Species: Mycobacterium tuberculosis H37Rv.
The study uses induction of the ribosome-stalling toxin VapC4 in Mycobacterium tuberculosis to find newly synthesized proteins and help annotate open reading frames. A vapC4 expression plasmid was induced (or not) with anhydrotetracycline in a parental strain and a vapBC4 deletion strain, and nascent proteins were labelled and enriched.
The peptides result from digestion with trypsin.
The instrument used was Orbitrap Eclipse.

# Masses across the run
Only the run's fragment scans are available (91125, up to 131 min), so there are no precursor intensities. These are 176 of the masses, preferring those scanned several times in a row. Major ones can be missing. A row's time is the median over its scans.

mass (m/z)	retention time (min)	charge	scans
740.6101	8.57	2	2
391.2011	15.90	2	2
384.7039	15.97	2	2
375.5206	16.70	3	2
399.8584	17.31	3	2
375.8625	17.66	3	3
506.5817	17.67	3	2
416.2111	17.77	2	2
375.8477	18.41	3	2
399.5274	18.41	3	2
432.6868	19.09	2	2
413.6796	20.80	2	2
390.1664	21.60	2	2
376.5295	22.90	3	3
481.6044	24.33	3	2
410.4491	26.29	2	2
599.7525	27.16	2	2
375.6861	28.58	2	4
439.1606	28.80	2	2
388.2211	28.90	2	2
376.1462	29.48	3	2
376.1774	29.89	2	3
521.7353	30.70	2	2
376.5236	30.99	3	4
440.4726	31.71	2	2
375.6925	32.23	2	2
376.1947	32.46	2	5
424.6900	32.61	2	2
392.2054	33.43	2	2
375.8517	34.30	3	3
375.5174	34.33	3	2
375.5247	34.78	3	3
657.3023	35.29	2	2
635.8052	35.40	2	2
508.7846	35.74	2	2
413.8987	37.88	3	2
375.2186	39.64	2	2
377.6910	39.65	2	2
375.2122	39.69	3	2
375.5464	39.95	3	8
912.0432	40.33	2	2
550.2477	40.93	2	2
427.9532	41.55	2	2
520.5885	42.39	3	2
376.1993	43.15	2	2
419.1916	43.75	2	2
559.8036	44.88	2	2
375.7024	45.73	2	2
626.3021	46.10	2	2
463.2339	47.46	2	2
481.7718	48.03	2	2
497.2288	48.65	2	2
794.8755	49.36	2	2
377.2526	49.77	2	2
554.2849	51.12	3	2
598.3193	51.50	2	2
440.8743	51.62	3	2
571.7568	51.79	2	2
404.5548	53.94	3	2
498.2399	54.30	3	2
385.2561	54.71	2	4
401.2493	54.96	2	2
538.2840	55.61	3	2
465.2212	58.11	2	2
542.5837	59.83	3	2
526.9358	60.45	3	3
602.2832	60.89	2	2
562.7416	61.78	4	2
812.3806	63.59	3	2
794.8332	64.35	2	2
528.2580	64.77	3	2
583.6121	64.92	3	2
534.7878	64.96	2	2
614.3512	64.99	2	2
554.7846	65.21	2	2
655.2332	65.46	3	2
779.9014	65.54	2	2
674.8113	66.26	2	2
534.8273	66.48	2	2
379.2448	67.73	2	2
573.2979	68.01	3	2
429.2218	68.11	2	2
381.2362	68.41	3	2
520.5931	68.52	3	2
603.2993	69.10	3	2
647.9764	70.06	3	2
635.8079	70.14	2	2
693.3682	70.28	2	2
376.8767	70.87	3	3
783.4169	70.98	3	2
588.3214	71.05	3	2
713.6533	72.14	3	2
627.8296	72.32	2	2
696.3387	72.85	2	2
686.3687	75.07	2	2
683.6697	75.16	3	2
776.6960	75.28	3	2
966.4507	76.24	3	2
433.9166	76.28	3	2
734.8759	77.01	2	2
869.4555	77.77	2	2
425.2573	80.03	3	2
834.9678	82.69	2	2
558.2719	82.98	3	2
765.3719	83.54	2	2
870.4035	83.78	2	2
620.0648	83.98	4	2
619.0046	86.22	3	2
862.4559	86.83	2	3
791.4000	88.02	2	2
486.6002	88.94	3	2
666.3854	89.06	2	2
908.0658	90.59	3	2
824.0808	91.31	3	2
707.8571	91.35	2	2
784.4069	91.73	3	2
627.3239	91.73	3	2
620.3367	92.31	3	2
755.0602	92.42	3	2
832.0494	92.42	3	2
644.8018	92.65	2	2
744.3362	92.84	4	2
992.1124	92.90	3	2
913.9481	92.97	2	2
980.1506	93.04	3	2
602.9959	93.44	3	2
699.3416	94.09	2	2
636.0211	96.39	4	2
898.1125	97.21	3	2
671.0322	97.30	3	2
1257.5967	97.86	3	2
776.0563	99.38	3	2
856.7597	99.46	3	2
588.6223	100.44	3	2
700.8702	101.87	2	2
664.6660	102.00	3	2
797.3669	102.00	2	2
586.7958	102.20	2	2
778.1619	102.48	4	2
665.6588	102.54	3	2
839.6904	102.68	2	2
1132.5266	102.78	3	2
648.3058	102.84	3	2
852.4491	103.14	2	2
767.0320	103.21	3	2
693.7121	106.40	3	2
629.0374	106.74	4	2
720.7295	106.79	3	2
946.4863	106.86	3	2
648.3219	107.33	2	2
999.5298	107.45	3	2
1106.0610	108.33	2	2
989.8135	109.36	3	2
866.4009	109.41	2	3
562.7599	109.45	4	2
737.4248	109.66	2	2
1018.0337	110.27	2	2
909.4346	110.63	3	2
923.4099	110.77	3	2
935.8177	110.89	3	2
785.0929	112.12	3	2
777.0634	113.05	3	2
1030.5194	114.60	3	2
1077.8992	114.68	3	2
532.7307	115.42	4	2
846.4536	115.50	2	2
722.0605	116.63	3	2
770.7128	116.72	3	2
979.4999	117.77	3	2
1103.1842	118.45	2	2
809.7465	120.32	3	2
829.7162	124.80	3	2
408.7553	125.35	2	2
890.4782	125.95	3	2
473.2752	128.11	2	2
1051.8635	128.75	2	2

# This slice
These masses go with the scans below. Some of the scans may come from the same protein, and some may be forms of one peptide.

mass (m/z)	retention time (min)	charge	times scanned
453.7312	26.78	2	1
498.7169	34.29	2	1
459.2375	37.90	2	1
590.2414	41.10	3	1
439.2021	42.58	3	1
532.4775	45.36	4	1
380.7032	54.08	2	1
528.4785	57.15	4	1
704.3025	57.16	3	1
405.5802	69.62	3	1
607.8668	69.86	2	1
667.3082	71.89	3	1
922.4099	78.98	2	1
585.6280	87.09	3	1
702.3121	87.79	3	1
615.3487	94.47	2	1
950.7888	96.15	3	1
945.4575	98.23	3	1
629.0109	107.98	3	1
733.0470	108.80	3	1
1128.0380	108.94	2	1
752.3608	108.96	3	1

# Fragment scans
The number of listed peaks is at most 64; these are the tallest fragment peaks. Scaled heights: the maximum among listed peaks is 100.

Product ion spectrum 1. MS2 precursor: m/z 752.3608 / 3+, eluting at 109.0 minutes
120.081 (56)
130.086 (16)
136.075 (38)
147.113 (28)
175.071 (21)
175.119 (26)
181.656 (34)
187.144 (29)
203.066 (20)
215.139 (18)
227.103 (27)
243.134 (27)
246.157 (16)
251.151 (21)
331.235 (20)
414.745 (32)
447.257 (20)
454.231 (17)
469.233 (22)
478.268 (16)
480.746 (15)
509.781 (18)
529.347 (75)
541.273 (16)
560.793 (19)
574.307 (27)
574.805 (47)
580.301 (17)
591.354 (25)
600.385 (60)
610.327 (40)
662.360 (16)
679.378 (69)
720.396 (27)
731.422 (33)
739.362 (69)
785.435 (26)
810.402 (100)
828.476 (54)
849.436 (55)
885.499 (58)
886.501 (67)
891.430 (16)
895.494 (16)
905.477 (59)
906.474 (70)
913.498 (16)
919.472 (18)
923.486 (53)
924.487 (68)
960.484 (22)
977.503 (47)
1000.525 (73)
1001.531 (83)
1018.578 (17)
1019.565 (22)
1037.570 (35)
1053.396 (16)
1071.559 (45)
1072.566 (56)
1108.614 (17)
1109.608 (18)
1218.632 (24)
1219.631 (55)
Fragment assignments: F immonium at 120.081, Y immonium at 136.075, a2 at 175.071, y1 at 175.119, b2 at 203.066, y2 at 246.157, y8^2+ at 414.745, y5 at 529.347, y6 at 600.385, y7 at 731.422, y8 at 828.476, y9 at 885.499, y10 at 1000.525, y10 isotope at 1001.531, y11 at 1071.559, y11 isotope at 1072.566
Sequence: DSFGEDYGVTIADGPMAGLLAR 0.90
Likely also present: LHTLDVPELEALLAYEQATK [z=3] - y1 at 147.113, b2 at 251.151, y4 at 447.257, b6 at 679.378, y6 at 739.362, y7 at 810.402, b8 at 905.477, y8 at 923.486, b11 at 1218.632

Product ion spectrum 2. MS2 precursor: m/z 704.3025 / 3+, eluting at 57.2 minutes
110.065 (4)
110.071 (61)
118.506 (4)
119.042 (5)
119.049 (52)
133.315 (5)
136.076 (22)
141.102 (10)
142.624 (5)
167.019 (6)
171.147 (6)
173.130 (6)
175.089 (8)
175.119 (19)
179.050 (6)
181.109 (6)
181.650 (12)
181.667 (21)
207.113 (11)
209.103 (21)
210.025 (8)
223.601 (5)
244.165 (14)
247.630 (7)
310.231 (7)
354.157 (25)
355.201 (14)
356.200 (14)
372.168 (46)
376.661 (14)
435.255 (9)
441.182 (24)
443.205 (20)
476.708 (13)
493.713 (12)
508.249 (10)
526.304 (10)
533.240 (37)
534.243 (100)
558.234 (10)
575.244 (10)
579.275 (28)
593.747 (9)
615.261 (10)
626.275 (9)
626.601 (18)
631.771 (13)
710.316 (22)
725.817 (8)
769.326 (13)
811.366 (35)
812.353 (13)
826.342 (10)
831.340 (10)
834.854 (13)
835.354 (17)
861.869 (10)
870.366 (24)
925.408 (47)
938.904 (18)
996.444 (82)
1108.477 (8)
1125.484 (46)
Fragment assignments: H immonium at 110.071, Y immonium at 136.076, y1 at 175.119, internal-HA-28 at 181.109, a2 at 207.113, internal-HA at 209.103, b3-18 at 354.157, b3 at 372.168, b4 at 443.205, b9^2+ at 493.713, b10^2+ at 558.234, y5 at 579.275, b11^2+ at 593.747, y11^2+ at 631.771, y6 at 710.316, y13^2+ at 725.817, y14^2+ at 769.326, y7 at 811.366, y15-17^2+ at 826.342, b8-18 at 831.340, y15^2+ at 834.854, y15^2+ isotope at 835.354, y16-17^2+ at 861.869, y16^2+ at 870.366, y8 at 925.408, y17^2+ at 938.904, y9 at 996.444, y10 at 1125.484
Sequence: AYHAMSSTHEANTMAMMAR 0.99

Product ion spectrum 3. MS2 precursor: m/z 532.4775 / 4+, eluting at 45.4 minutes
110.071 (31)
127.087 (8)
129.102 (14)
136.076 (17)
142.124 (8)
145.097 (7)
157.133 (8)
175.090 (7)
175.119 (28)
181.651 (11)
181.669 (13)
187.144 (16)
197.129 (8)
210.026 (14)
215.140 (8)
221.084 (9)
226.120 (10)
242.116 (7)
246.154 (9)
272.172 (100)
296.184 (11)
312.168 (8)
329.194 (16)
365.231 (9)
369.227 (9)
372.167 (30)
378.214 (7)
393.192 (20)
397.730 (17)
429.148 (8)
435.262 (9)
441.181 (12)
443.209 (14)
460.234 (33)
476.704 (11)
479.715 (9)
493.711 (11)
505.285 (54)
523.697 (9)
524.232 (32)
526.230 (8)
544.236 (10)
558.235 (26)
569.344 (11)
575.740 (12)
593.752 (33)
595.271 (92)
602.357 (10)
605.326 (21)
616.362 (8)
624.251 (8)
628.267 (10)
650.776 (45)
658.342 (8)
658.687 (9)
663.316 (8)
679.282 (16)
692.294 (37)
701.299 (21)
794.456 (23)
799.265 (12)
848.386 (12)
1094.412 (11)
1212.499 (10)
Compared with scan 2, the neutral mass is about 16.00 Da heavier. Recurring here: scan 2's b3, b4, b9^2+, b10^2+, b11^2+ and y1. Shifted by that mass: that scan's y5 to 595.271.
Fragment assignments: H immonium at 110.071, Y immonium at 136.076, y1 at 175.119, y2 at 246.154, y3-64 at 329.194, b3 at 372.167, y3 at 393.192, b4 at 443.209, y4-64 at 460.234, b9^2+ at 493.711, y4 at 524.232, b10^2+ at 558.235, b11^2+ at 593.752, y5 at 595.271, b12^2+ at 650.776, b13-18^2+ at 692.294, b13^2+ at 701.299
Sequence: AYHAMSSTHEANTMAMM[Oxidation]AR 0.95

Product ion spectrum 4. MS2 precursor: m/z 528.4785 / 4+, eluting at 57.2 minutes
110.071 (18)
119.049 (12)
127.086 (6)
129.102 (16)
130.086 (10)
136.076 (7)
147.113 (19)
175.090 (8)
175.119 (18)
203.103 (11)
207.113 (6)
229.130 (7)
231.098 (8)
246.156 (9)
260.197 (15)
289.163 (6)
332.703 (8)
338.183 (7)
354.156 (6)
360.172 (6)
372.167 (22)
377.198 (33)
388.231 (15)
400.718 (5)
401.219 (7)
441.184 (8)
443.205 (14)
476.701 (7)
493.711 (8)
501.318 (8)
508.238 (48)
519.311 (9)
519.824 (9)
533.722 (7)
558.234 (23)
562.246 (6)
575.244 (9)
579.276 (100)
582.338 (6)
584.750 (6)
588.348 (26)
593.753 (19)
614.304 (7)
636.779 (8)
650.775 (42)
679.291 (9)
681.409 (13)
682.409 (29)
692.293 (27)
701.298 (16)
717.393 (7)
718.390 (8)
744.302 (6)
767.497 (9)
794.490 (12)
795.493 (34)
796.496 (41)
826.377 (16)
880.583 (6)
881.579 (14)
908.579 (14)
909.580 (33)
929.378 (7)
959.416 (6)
The same neutral mass as scan 2, at another charge and at about the same time. The peaks in common include that scan's b3, b4, b9^2+, b10^2+, b11^2+, y1 and y5.
Fragment assignments: H immonium at 110.071, Y immonium at 136.076, y1 at 175.119, a2 at 207.113, y2-17 at 229.130, y2 at 246.156, b3-18 at 354.156, y3-17 at 360.172, b3 at 372.167, y3 at 377.198, b4 at 443.205, b9^2+ at 493.711, y4 at 508.238, b10^2+ at 558.234, y5-17 at 562.246, y5 at 579.276, b11-18^2+ at 584.750, b11^2+ at 593.753, b12^2+ at 650.775, b13-18^2+ at 692.293, b13^2+ at 701.298
Sequence: AYHAMSSTHEANTMAMMAR 0.99

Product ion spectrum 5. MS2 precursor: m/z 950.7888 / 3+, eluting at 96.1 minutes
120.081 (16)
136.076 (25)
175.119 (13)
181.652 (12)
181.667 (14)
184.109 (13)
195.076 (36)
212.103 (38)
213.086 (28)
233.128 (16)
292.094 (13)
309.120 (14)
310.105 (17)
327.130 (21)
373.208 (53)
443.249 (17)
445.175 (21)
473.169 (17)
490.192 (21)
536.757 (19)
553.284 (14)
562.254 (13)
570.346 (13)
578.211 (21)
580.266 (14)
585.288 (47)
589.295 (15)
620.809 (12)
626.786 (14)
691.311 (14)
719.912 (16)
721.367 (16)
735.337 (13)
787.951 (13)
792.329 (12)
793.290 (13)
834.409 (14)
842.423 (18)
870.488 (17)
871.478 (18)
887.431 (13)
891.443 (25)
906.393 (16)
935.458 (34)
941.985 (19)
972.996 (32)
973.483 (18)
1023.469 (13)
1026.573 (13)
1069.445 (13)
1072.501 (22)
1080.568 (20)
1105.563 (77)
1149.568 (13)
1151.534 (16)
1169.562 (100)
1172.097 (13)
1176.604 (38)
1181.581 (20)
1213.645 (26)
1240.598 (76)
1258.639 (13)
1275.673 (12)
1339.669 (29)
Fragment assignments: Y immonium at 136.076, a2 at 184.109, b2-17 at 195.076, b2 at 212.103, internal-PD at 213.086, b3-18 at 309.120, b3-17 at 310.105, b3 at 327.130, y3 at 373.208, internal-VTEL at 443.249, b4-17 at 473.169, b4 at 490.192, y9^2+ at 536.757, y10-64^2+ at 553.284, internal-PDYSD at 578.211, y10^2+ at 585.288, y11^2+ at 620.809, y6 at 735.337, b7 at 793.290, y7 at 834.409, y16^2+ at 891.443, b8 at 906.393, y8 at 935.458, y17^2+ at 972.996, b9 at 1069.445, y9 at 1072.501, y10-64 at 1105.563, y10-18 at 1151.534, y10 at 1169.562, y21-18^2+ at 1172.097, y11-64 at 1176.604, y11 at 1240.598, y12-64 at 1275.673, y12 at 1339.669
Sequence: NPDYSDTLYVTELVAPHTVNTM[Oxidation]PEK 0.99

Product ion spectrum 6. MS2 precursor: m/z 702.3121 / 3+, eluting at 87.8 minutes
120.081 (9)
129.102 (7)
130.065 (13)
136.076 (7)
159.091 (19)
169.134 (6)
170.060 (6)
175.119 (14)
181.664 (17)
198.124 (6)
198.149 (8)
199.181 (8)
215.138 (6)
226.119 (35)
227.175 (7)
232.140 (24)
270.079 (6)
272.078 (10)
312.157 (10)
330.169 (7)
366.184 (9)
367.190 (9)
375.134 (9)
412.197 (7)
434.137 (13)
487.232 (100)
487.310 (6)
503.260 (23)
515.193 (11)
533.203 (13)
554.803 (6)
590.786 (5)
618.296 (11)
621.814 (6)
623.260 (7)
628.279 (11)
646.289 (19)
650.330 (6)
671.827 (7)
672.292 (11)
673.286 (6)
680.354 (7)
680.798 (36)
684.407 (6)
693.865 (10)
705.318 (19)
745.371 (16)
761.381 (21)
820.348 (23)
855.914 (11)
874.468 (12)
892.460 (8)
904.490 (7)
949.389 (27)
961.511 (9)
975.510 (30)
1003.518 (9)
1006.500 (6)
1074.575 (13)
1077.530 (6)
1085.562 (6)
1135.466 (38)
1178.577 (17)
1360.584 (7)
Fragment assignments: W immonium at 159.091, y1 at 175.119, y2 at 232.140, internal-C[Carbamidomethyl]DV at 375.134, internal-PQW at 412.197, b4 at 434.137, y5 at 503.260, b5-18 at 515.193, b5 at 533.203, a6 at 618.296, y11-18^2+ at 623.260, b6-18 at 628.279, b6 at 646.289, y12^2+ at 680.798, y7 at 705.318, y8 at 820.348, y9 at 949.389, y10 at 1135.466, y12 at 1360.584
Sequence: SAC[Carbamidomethyl]DVLVPQWEDSDGVDGR 0.99
Likely also present: LLTANFEEAVAAR [z=2] - b2 at 227.175, y8 at 892.460, y9 at 1006.500, y10 at 1077.530, y11 at 1178.577

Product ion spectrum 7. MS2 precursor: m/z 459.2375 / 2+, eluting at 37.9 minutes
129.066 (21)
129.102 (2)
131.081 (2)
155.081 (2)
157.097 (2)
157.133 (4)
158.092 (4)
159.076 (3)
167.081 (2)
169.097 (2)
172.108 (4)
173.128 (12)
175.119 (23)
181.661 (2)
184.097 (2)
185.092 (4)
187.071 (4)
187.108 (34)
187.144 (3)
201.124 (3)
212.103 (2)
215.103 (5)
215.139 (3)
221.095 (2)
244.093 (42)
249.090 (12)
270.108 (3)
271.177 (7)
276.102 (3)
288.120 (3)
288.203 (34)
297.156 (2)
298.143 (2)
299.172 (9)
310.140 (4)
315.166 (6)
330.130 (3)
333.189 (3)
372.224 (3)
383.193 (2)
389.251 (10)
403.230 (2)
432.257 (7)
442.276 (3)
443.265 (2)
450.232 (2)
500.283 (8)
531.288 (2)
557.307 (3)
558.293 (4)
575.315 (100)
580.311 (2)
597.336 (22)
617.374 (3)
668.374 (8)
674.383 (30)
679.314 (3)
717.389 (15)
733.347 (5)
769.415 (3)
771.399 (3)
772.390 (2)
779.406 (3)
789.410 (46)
Fragment assignments: b2 at 129.066, y1-17 at 158.092, internal-AD-28 at 159.076, y1 at 175.119, internal-AD at 187.071, internal-DV-28 at 187.108, internal-TI-28 at 187.144, internal-DV at 215.103, internal-TI at 215.139, b3 at 244.093, internal-DAT-18 at 270.108, y2-17 at 271.177, internal-DAT at 288.120, y2 at 288.203, internal-DVD at 330.130, y3-17 at 372.224, y3 at 389.251, y4-18 at 442.276, y4-17 at 443.265, precursor-18^2+ at 450.232, y5-18 at 557.307, y5-17 at 558.293, y5 at 575.315, y6 at 674.383, y7-18 at 771.399, y7-17 at 772.390, y7 at 789.410
Sequence: GADVDATIR 0.99
Likely also present: M[Oxidation]TAPPDLR [z=2] - b2 at 249.090, y3 at 403.230, y4 at 500.283, y5 at 597.336, y6 at 668.374, y7 at 769.415

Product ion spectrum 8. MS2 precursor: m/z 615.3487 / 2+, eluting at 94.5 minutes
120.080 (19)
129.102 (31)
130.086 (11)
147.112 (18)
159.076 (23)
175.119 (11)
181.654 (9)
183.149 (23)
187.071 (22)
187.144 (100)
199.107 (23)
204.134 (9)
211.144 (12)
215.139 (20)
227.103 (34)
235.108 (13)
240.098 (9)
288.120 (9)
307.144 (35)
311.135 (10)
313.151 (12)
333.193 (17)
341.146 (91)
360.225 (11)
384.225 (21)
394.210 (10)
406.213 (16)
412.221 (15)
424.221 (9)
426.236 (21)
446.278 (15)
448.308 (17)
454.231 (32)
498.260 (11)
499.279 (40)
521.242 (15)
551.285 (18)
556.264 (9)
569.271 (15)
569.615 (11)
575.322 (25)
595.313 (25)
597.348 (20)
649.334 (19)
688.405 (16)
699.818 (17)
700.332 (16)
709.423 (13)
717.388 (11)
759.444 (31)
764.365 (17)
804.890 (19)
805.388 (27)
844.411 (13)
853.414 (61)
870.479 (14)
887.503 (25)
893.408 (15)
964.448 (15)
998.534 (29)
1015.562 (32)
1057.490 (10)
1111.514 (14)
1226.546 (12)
Fragment assignments: y1-18 at 129.102, y1-17 at 130.086, y1 at 147.112, a2 at 187.144, b2 at 215.139, y2 at 333.193, y3 at 446.278, b4-17 at 454.231, y8-18^2+ at 499.279, y4 at 575.322, y5 at 688.405, y6 at 759.444, y7-17 at 870.479, y7 at 887.503, y8-17 at 998.534, y8 at 1015.562
Sequence: TIQQAIELWK 0.99

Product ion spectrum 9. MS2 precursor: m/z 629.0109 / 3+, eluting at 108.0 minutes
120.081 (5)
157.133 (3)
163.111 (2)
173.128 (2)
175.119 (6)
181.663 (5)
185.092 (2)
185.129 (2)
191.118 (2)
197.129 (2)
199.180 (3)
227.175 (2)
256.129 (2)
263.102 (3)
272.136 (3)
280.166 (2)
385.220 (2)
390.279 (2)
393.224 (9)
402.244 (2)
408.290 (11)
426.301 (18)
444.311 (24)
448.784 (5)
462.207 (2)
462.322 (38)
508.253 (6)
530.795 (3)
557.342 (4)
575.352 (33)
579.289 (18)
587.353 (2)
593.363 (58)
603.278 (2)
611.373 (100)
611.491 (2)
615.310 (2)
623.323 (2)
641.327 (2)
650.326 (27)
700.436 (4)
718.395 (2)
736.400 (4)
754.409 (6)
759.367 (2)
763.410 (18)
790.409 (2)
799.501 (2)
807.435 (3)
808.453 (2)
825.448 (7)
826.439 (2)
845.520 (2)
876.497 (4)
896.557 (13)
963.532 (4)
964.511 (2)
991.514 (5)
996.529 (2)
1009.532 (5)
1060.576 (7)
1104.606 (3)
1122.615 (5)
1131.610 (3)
Fragment assignments: F immonium at 120.081, y1 at 175.119, internal-APS at 256.129, y3 at 393.224, y4 at 508.253, y10^2+ at 530.795, y5 at 579.289, b8 at 641.327, y6 at 650.326, b9-18 at 736.400, b9 at 754.409, y7 at 763.410, b10-18 at 807.435, b10 at 825.448, y8 at 876.497, y9 at 963.532, b12-18 at 991.514, b12 at 1009.532, y10 at 1060.576, b13-18 at 1104.606, b13 at 1122.615, y11 at 1131.610
Sequence: AGSTGGPLIAPSILAADFAR 0.99

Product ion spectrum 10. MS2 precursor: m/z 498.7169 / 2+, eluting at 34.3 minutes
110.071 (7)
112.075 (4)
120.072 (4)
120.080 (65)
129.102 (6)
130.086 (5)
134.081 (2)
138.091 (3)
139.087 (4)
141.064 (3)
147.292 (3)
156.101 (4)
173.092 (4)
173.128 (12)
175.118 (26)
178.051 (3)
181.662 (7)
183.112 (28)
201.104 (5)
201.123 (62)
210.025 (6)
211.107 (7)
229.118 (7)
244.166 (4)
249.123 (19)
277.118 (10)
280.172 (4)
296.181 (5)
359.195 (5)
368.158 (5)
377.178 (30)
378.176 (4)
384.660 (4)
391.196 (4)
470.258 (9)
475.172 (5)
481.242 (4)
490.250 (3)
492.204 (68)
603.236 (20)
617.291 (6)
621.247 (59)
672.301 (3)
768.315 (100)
Fragment assignments: F immonium at 120.080, y1 at 175.118, a2 at 201.123, b2-18 at 211.107, b2 at 229.118, internal-FE-28 at 249.123, internal-FE at 277.118, y3 at 377.178, y6^2+ at 384.660, y4 at 492.204, y5-18 at 603.236, y5 at 621.247, y6 at 768.315
Sequence: EVFEDSDR 0.99

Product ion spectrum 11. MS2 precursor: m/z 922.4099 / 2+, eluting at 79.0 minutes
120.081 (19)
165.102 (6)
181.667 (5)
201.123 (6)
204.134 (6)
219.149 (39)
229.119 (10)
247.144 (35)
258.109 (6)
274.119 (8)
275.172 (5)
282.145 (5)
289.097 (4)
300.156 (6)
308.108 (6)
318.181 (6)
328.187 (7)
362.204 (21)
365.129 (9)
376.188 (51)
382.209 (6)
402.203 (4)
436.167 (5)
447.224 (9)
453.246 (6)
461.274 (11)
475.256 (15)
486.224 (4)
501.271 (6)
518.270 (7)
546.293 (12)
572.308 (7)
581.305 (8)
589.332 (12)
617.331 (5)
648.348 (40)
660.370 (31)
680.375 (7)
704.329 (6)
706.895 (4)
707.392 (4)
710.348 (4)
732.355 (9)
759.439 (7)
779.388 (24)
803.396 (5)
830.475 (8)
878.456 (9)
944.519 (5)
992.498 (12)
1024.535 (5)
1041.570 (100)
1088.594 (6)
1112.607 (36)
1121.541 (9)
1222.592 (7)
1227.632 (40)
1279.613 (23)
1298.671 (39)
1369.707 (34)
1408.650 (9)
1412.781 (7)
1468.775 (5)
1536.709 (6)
Fragment assignments: F immonium at 120.081, internal-GAE at 258.109, internal-C[Carbamidomethyl]GA at 289.097, b2 at 308.108, b3 at 365.129, b4 at 436.167, y6 at 648.348, y7 at 779.388, y8 at 878.456, y9 at 992.498, y10 at 1121.541, y11 at 1222.592, y12 at 1279.613, y13 at 1408.650, y15 at 1536.709
Sequence: FC[Carbamidomethyl]GAEGTENVMPASAFR 0.99
Likely also present: FVEVAADAPNAVAQVSAGK [z=2] - y2 at 204.134, b2 at 247.144, y3 at 275.172, y4 at 362.204, b3 at 376.188, y5 at 461.274, b4 at 475.256, b5 at 546.293, y6 at 589.332, b6 at 617.331, y7 at 660.370, b7 at 732.355, y8 at 759.439, b8 at 803.396, y9 at 830.475, y10 at 944.519, y11 at 1041.570, y12 at 1112.607, y13 at 1227.632, y14 at 1298.671, y15 at 1369.707, y16 at 1468.775

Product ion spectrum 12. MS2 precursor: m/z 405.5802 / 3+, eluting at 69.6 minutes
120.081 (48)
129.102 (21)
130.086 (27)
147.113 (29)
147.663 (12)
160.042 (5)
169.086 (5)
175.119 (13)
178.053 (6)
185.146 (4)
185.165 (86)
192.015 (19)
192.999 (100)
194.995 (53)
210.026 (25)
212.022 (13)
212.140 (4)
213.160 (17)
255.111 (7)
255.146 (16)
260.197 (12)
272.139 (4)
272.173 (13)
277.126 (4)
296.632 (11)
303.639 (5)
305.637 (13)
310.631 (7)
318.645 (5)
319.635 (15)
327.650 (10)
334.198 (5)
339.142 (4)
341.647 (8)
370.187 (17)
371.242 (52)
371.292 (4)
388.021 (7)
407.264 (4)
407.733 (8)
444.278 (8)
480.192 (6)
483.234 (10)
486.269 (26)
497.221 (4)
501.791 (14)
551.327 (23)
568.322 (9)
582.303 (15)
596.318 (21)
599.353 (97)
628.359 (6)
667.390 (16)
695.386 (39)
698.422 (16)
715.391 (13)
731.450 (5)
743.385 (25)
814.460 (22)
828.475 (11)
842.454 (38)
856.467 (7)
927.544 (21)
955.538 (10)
Fragment assignments: F immonium at 120.081, y1-18 at 129.102, y1-17 at 130.086, y1 at 147.113, a2 at 185.165, b2 at 213.160, y2 at 260.197, y3 at 407.264, y7^2+ at 444.278, internal-DRPN at 483.234, y8^2+ at 501.791, y9^2+ at 551.327, a6 at 667.390, b6 at 695.386, y6 at 731.450, a8 at 927.544, b8 at 955.538
Sequence: IVDRPNLFIK 0.99
Likely also present: LVLDVPR [z=2] - y1 at 175.119, y2 at 272.173, y3 at 371.242, y4 at 486.269, y5 at 599.353, y6 at 698.422

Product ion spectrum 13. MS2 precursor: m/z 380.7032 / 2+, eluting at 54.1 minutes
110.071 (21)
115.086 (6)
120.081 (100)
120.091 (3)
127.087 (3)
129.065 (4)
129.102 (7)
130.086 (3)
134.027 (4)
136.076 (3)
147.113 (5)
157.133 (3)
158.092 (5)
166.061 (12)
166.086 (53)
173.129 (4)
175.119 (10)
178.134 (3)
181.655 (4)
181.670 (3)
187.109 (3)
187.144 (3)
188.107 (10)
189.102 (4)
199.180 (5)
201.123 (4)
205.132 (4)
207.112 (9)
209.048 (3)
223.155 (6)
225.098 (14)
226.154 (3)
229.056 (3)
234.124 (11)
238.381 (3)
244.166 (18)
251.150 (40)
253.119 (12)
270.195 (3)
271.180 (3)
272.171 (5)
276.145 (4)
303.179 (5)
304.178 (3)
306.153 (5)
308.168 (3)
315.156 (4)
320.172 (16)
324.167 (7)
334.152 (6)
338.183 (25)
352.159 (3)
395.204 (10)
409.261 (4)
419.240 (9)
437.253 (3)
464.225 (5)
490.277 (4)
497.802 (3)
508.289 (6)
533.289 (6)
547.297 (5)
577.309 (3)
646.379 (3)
Fragment assignments: H immonium at 110.071, F immonium at 120.081, y1 at 166.086, internal-SV at 187.109, a2 at 223.155, internal-HS at 225.098, b2 at 251.150, y2 at 253.119, y6-18^2+ at 315.156, b3-18 at 320.172, internal-HSV at 324.167, b3 at 338.183, internal-HSVA at 395.204, b4-18 at 419.240, b4 at 437.253, b5-18 at 490.277, b5 at 508.289, b6-18 at 577.309
Sequence: IHSVASF 0.99

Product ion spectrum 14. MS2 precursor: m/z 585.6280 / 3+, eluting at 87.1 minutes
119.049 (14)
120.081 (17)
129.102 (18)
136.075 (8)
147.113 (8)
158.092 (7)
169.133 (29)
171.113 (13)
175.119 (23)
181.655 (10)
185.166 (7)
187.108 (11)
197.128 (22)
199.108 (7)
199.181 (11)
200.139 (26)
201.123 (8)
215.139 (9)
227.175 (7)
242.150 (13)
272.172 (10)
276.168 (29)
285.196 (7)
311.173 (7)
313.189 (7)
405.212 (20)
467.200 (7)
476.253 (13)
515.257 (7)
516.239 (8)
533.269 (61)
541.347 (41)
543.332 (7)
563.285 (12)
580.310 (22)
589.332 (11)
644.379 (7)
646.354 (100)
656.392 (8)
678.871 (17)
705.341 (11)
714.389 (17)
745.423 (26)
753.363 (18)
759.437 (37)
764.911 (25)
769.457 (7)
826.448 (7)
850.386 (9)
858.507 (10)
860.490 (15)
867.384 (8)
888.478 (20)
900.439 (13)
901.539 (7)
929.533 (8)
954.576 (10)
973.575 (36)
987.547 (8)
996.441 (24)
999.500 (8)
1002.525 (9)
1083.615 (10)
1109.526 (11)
Fragment assignments: F immonium at 120.081, y1-17 at 158.092, y1 at 175.119, internal-LL-28 at 199.181, internal-LL at 227.175, internal-LQ at 242.150, b2 at 276.168, b3 at 405.212, b4 at 476.253, y4-18 at 515.257, y4-17 at 516.239, y4 at 533.269, b5 at 563.285, y5 at 646.354, b6 at 753.363, y6 at 759.437, b7-17 at 850.386, y7 at 888.478, b8 at 996.441, y8 at 1002.525, b9 at 1109.526
Sequence: KFEASW[Trp->Kynurenin]NELLQETR 0.90

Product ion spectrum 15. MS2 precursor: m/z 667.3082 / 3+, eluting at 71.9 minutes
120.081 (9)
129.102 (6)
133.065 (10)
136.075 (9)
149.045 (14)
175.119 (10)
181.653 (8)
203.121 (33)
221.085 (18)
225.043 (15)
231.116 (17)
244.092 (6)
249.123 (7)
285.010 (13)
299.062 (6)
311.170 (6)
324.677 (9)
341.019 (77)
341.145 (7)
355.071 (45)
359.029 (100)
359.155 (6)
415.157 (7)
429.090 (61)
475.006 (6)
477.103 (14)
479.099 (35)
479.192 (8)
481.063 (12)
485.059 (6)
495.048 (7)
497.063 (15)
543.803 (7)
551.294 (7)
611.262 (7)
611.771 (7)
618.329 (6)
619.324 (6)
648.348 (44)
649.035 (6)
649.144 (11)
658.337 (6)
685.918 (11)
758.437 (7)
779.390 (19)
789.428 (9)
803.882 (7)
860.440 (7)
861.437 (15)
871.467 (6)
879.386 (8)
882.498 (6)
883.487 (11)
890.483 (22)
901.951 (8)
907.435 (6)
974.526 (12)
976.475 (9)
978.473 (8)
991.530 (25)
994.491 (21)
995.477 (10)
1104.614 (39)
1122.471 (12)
Fragment assignments: F immonium at 120.081, y1 at 175.119, y6^2+ at 324.677, y5 at 551.294, b11^2+ at 611.262, y6 at 648.348, y7 at 779.390, y8-18 at 860.440, y8-17 at 861.437, b8 at 879.386, b10 at 1122.471
Sequence: RFC[Carbamidomethyl]GAEGTENVMPASAFR 0.90

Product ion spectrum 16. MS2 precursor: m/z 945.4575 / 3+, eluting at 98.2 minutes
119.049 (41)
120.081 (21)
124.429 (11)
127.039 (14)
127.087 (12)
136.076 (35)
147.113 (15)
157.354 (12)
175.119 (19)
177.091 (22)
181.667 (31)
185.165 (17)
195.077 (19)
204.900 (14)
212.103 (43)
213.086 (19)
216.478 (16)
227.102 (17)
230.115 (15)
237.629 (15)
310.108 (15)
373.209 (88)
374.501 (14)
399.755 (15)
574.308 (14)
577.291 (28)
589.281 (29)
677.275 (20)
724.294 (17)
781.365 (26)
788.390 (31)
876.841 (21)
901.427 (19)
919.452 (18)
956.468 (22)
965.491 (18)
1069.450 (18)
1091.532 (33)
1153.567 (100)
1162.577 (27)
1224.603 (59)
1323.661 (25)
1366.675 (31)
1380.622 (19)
Compared with scan 5, this peptide measures about 15.99 Da lighter. Recurring here: scan 5's b2, b9 and y3. Shifted by that mass, divided by the ion's charge: that scan's y8 to 919.452, y10 to 1153.567, y10^2+ to 577.291, y11 to 1224.603, y12 to 1323.661.
Fragment assignments: Y immonium at 136.076, y1 at 147.113, b2-17 at 195.077, b2 at 212.103, internal-PD at 213.086, internal-PE at 227.102, b3-17 at 310.108, y3 at 373.209, y10^2+ at 577.291, y8 at 919.452, y17-17^2+ at 956.468, b9 at 1069.450, y10 at 1153.567, y11 at 1224.603, y12 at 1323.661, b12-18 at 1380.622
Sequence: NPDYSDTLYVTELVAPHTVNTMPEK 0.90

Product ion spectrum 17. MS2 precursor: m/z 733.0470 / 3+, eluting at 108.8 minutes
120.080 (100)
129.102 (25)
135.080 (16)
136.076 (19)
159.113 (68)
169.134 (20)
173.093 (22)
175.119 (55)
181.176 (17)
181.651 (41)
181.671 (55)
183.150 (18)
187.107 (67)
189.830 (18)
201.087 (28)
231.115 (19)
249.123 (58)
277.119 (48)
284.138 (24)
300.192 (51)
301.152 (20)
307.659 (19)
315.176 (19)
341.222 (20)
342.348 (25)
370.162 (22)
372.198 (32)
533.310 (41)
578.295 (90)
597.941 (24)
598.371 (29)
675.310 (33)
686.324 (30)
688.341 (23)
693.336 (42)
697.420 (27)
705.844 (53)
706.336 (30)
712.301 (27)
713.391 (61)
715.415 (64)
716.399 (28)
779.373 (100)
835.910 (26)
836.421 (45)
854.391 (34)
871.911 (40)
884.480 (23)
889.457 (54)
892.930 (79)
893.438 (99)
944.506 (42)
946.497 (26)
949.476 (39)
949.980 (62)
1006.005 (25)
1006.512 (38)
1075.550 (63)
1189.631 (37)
Fragment assignments: F immonium at 120.080, a2 at 159.113, y1 at 175.119, b2 at 187.107, b3 at 300.192, y5 at 533.310, y6 at 693.336, y13^2+ at 705.844, y14^2+ at 779.373, y15^2+ at 835.910, y8 at 889.457, y16^2+ at 892.930, y16^2+ isotope at 893.438, y17^2+ at 949.476, y17^2+ isotope at 949.980, y18^2+ at 1006.005, y18^2+ isotope at 1006.512, b11-18 at 1189.631
Sequence: SVLLNIFPSVDTPVC[Carbamidomethyl]ATSVR and a sodium ion in place of a proton (+21.982 Da), position not fixed by the fragments 0.90

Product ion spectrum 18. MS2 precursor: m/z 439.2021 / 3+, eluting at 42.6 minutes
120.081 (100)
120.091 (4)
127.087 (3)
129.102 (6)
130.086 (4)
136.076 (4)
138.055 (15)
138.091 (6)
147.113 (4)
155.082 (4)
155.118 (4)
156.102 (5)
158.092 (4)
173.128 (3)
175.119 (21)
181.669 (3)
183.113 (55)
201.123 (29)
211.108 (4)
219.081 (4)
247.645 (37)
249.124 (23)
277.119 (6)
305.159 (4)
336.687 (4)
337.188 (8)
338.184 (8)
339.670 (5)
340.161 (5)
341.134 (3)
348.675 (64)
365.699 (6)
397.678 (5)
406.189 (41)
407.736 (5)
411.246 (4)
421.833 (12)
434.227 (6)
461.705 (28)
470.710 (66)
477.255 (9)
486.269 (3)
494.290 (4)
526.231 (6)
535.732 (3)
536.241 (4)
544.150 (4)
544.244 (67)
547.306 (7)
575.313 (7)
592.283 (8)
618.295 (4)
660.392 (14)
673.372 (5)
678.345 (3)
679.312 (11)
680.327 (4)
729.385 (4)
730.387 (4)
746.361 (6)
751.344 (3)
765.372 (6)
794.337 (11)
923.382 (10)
Fragment assignments: F immonium at 120.081, Y immonium at 136.076, y1-17 at 158.092, y1 at 175.119, a2 at 201.123, b2-18 at 211.108, y3^2+ at 247.645, internal-FE-28 at 249.124, internal-FE at 277.119, y4^2+ at 305.159, y2 at 338.184, y5-18^2+ at 339.670, y5-17^2+ at 340.161, y5^2+ at 348.675, y6-17^2+ at 397.678, y6^2+ at 406.189, y7-18^2+ at 461.705, y7^2+ at 470.710, y3-17 at 477.255, y8-17^2+ at 535.732, y8^2+ at 544.244, y4-17 at 592.283, y5-17 at 679.312, y6-17 at 794.337, y7-17 at 923.382
Sequence: EVFEDSDRYR 0.99

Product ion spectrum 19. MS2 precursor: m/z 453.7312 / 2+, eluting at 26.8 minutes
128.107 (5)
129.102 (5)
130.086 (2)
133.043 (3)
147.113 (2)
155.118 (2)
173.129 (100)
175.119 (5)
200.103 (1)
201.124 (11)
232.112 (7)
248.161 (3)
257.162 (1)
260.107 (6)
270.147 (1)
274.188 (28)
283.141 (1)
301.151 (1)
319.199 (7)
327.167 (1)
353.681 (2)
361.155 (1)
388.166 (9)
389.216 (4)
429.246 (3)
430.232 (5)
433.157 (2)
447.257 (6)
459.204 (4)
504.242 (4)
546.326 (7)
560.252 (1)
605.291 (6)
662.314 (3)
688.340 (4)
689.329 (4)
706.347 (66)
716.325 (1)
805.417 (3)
Fragment assignments: a2 at 173.129, y1 at 175.119, b2 at 201.124, y2-17 at 257.162, y2 at 274.188, y3 at 389.216, internal-TTDD at 433.157, y4 at 504.242, y5 at 605.291
Sequence: TVTTDDVR 0.99
Likely also present: TVC[Carbamidomethyl]VQATK [z=2] - y1 at 147.113, y2 at 248.161, y3 at 319.199, b3 at 361.155, y4 at 447.257, y5 at 546.326

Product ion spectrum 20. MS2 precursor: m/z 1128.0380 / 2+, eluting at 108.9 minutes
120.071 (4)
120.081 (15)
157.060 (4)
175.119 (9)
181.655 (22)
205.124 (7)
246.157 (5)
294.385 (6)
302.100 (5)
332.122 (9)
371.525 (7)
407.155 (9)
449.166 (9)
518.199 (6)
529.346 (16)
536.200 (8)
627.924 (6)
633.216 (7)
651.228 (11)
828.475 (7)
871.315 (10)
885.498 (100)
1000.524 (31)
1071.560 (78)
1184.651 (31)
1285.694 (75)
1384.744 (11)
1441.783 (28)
The same neutral mass as scan 1, in a different charge state and at about the same time. The peaks in common include that scan's y1, y2, y5, y8, y9, y10 and y11.
Fragment assignments: F immonium at 120.081, y1 at 175.119, y2 at 246.157, internal-GED at 302.100, b3-18 at 332.122, b4 at 407.155, internal-FGED at 449.166, y5 at 529.346, b5 at 536.200, b6-18 at 633.216, b6 at 651.228, y8 at 828.475, b8 at 871.315, y9 at 885.498, y10 at 1000.524, y11 at 1071.560, y12 at 1184.651, y13 at 1285.694, y14 at 1384.744, y15 at 1441.783
Sequence: DSFGEDYGVTIADGPMAGLLAR 0.99

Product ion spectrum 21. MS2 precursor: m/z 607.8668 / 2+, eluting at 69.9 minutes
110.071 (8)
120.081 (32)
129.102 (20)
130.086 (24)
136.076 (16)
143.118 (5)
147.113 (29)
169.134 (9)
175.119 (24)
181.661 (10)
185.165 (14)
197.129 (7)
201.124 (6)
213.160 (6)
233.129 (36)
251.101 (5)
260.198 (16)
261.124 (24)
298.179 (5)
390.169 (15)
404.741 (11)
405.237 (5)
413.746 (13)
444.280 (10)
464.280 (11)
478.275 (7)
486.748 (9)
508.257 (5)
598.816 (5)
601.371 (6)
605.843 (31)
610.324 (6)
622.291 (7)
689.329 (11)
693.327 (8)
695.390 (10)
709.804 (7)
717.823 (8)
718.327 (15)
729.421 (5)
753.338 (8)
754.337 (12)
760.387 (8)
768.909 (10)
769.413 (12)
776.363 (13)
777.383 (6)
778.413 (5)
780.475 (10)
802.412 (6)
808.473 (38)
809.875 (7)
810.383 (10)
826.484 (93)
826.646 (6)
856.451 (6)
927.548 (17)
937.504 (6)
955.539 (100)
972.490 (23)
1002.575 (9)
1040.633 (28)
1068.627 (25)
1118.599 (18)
Same neutral mass as scan 12, in a different charge state and at about the same time. Shared peaks include scan 12's b2, b6, b8, y1, y2 and y7^2+.
Fragment assignments: F immonium at 120.081, y1-18 at 129.102, y1-17 at 130.086, y1 at 147.113, a2 at 185.165, b2 at 213.160, y2 at 260.198, b7^2+ at 404.741, y7^2+ at 444.280, b8^2+ at 478.275, b6 at 695.390, a7 at 780.475, b7 at 808.473, a8 at 927.548, b8 at 955.539, y8 at 1002.575, a9 at 1040.633, b9 at 1068.627
Sequence: IVDRPNLFIK 0.99

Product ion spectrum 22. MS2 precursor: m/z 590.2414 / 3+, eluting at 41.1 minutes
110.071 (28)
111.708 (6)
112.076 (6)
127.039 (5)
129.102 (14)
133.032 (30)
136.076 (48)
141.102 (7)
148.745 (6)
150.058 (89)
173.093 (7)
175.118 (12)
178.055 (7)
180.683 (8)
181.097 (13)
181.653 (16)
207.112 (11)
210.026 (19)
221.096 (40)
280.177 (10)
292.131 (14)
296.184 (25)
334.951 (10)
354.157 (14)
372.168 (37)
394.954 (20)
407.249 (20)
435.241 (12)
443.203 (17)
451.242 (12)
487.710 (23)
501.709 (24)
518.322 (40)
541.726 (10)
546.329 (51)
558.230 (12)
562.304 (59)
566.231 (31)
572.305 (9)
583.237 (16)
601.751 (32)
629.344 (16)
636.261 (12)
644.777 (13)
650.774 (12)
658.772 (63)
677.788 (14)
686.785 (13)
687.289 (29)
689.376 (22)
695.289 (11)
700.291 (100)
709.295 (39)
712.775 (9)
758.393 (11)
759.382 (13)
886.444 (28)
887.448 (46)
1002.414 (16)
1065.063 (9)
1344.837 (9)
Fragment assignments: H immonium at 110.071, Y immonium at 136.076, y1 at 150.058, a2 at 207.112, y2 at 221.096, b3-18 at 354.157, b3 at 372.168, b4 at 443.203, b9^2+ at 501.709, b10^2+ at 566.231, b11^2+ at 601.751, b12^2+ at 658.772, b13-18^2+ at 700.291, b13^2+ at 709.295, b9 at 1002.414
Sequence: AYHAM[Oxidation]SSTHEANTMAM 0.98

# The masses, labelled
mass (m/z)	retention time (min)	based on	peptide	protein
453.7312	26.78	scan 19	TVTTDDVR	tal
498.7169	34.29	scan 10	EVFEDSDR	tal
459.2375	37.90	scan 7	GADVDATIR	tal
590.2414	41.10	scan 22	AYHAM[Oxidation]SSTHEANTMAM	esxH
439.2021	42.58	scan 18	EVFEDSDRYR	tal
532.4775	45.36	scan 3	AYHAMSSTHEANTMAMM[Oxidation]AR	esxH
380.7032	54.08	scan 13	IHSVASF	tal
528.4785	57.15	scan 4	AYHAMSSTHEANTMAMMAR	esxH
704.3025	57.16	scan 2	AYHAMSSTHEANTMAMMAR	esxH
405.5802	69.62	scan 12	IVDRPNLFIK	tal
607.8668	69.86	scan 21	IVDRPNLFIK	tal
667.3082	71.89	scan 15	RFC[Carbamidomethyl]GAEGTENVMPASAFR	tpx
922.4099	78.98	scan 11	FC[Carbamidomethyl]GAEGTENVMPASAFR	tpx
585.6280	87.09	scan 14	KFEASW[Trp->Kynurenin]NELLQETR	tal
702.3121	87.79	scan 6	SAC[Carbamidomethyl]DVLVPQWEDSDGVDGR	tal
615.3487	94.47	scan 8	TIQQAIELWK	tal
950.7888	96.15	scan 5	NPDYSDTLYVTELVAPHTVNTM[Oxidation]PEK	tal
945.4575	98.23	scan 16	NPDYSDTLYVTELVAPHTVNTMPEK	tal
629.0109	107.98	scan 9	AGSTGGPLIAPSILAADFAR	rpe
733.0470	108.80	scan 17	SVLLNIFPSVDTPVC[Carbamidomethyl]ATSVR plus a sodium ion in place of a proton (+21.982 Da), site not determined	tpx
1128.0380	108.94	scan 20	DSFGEDYGVTIADGPMAGLLAR	tpx
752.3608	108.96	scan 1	DSFGEDYGVTIADGPMAGLLAR	tpx

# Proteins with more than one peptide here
- Scans 1, 11, 15, 17 and 20: 4 peptides of Thiol peroxidase (tpx, P9WG35). These scans cover residues 46-65 and 91-130 of its 165 residues.
- Scans 2, 3, 4 and 22: 2 peptides of ESAT-6-like protein EsxH (esxH, P9WNK3). These scans cover residues 68-86 of its 96 residues.
- Scans 5, 6, 7, 8, 10, 12, 13, 14, 16, 18, 19 and 21: 10 peptides of Transaldolase (tal, P9WG33). These scans cover residues 73-108, 124-143, 199-205, 247-256, 277-301 and 352-365 of its 373 residues.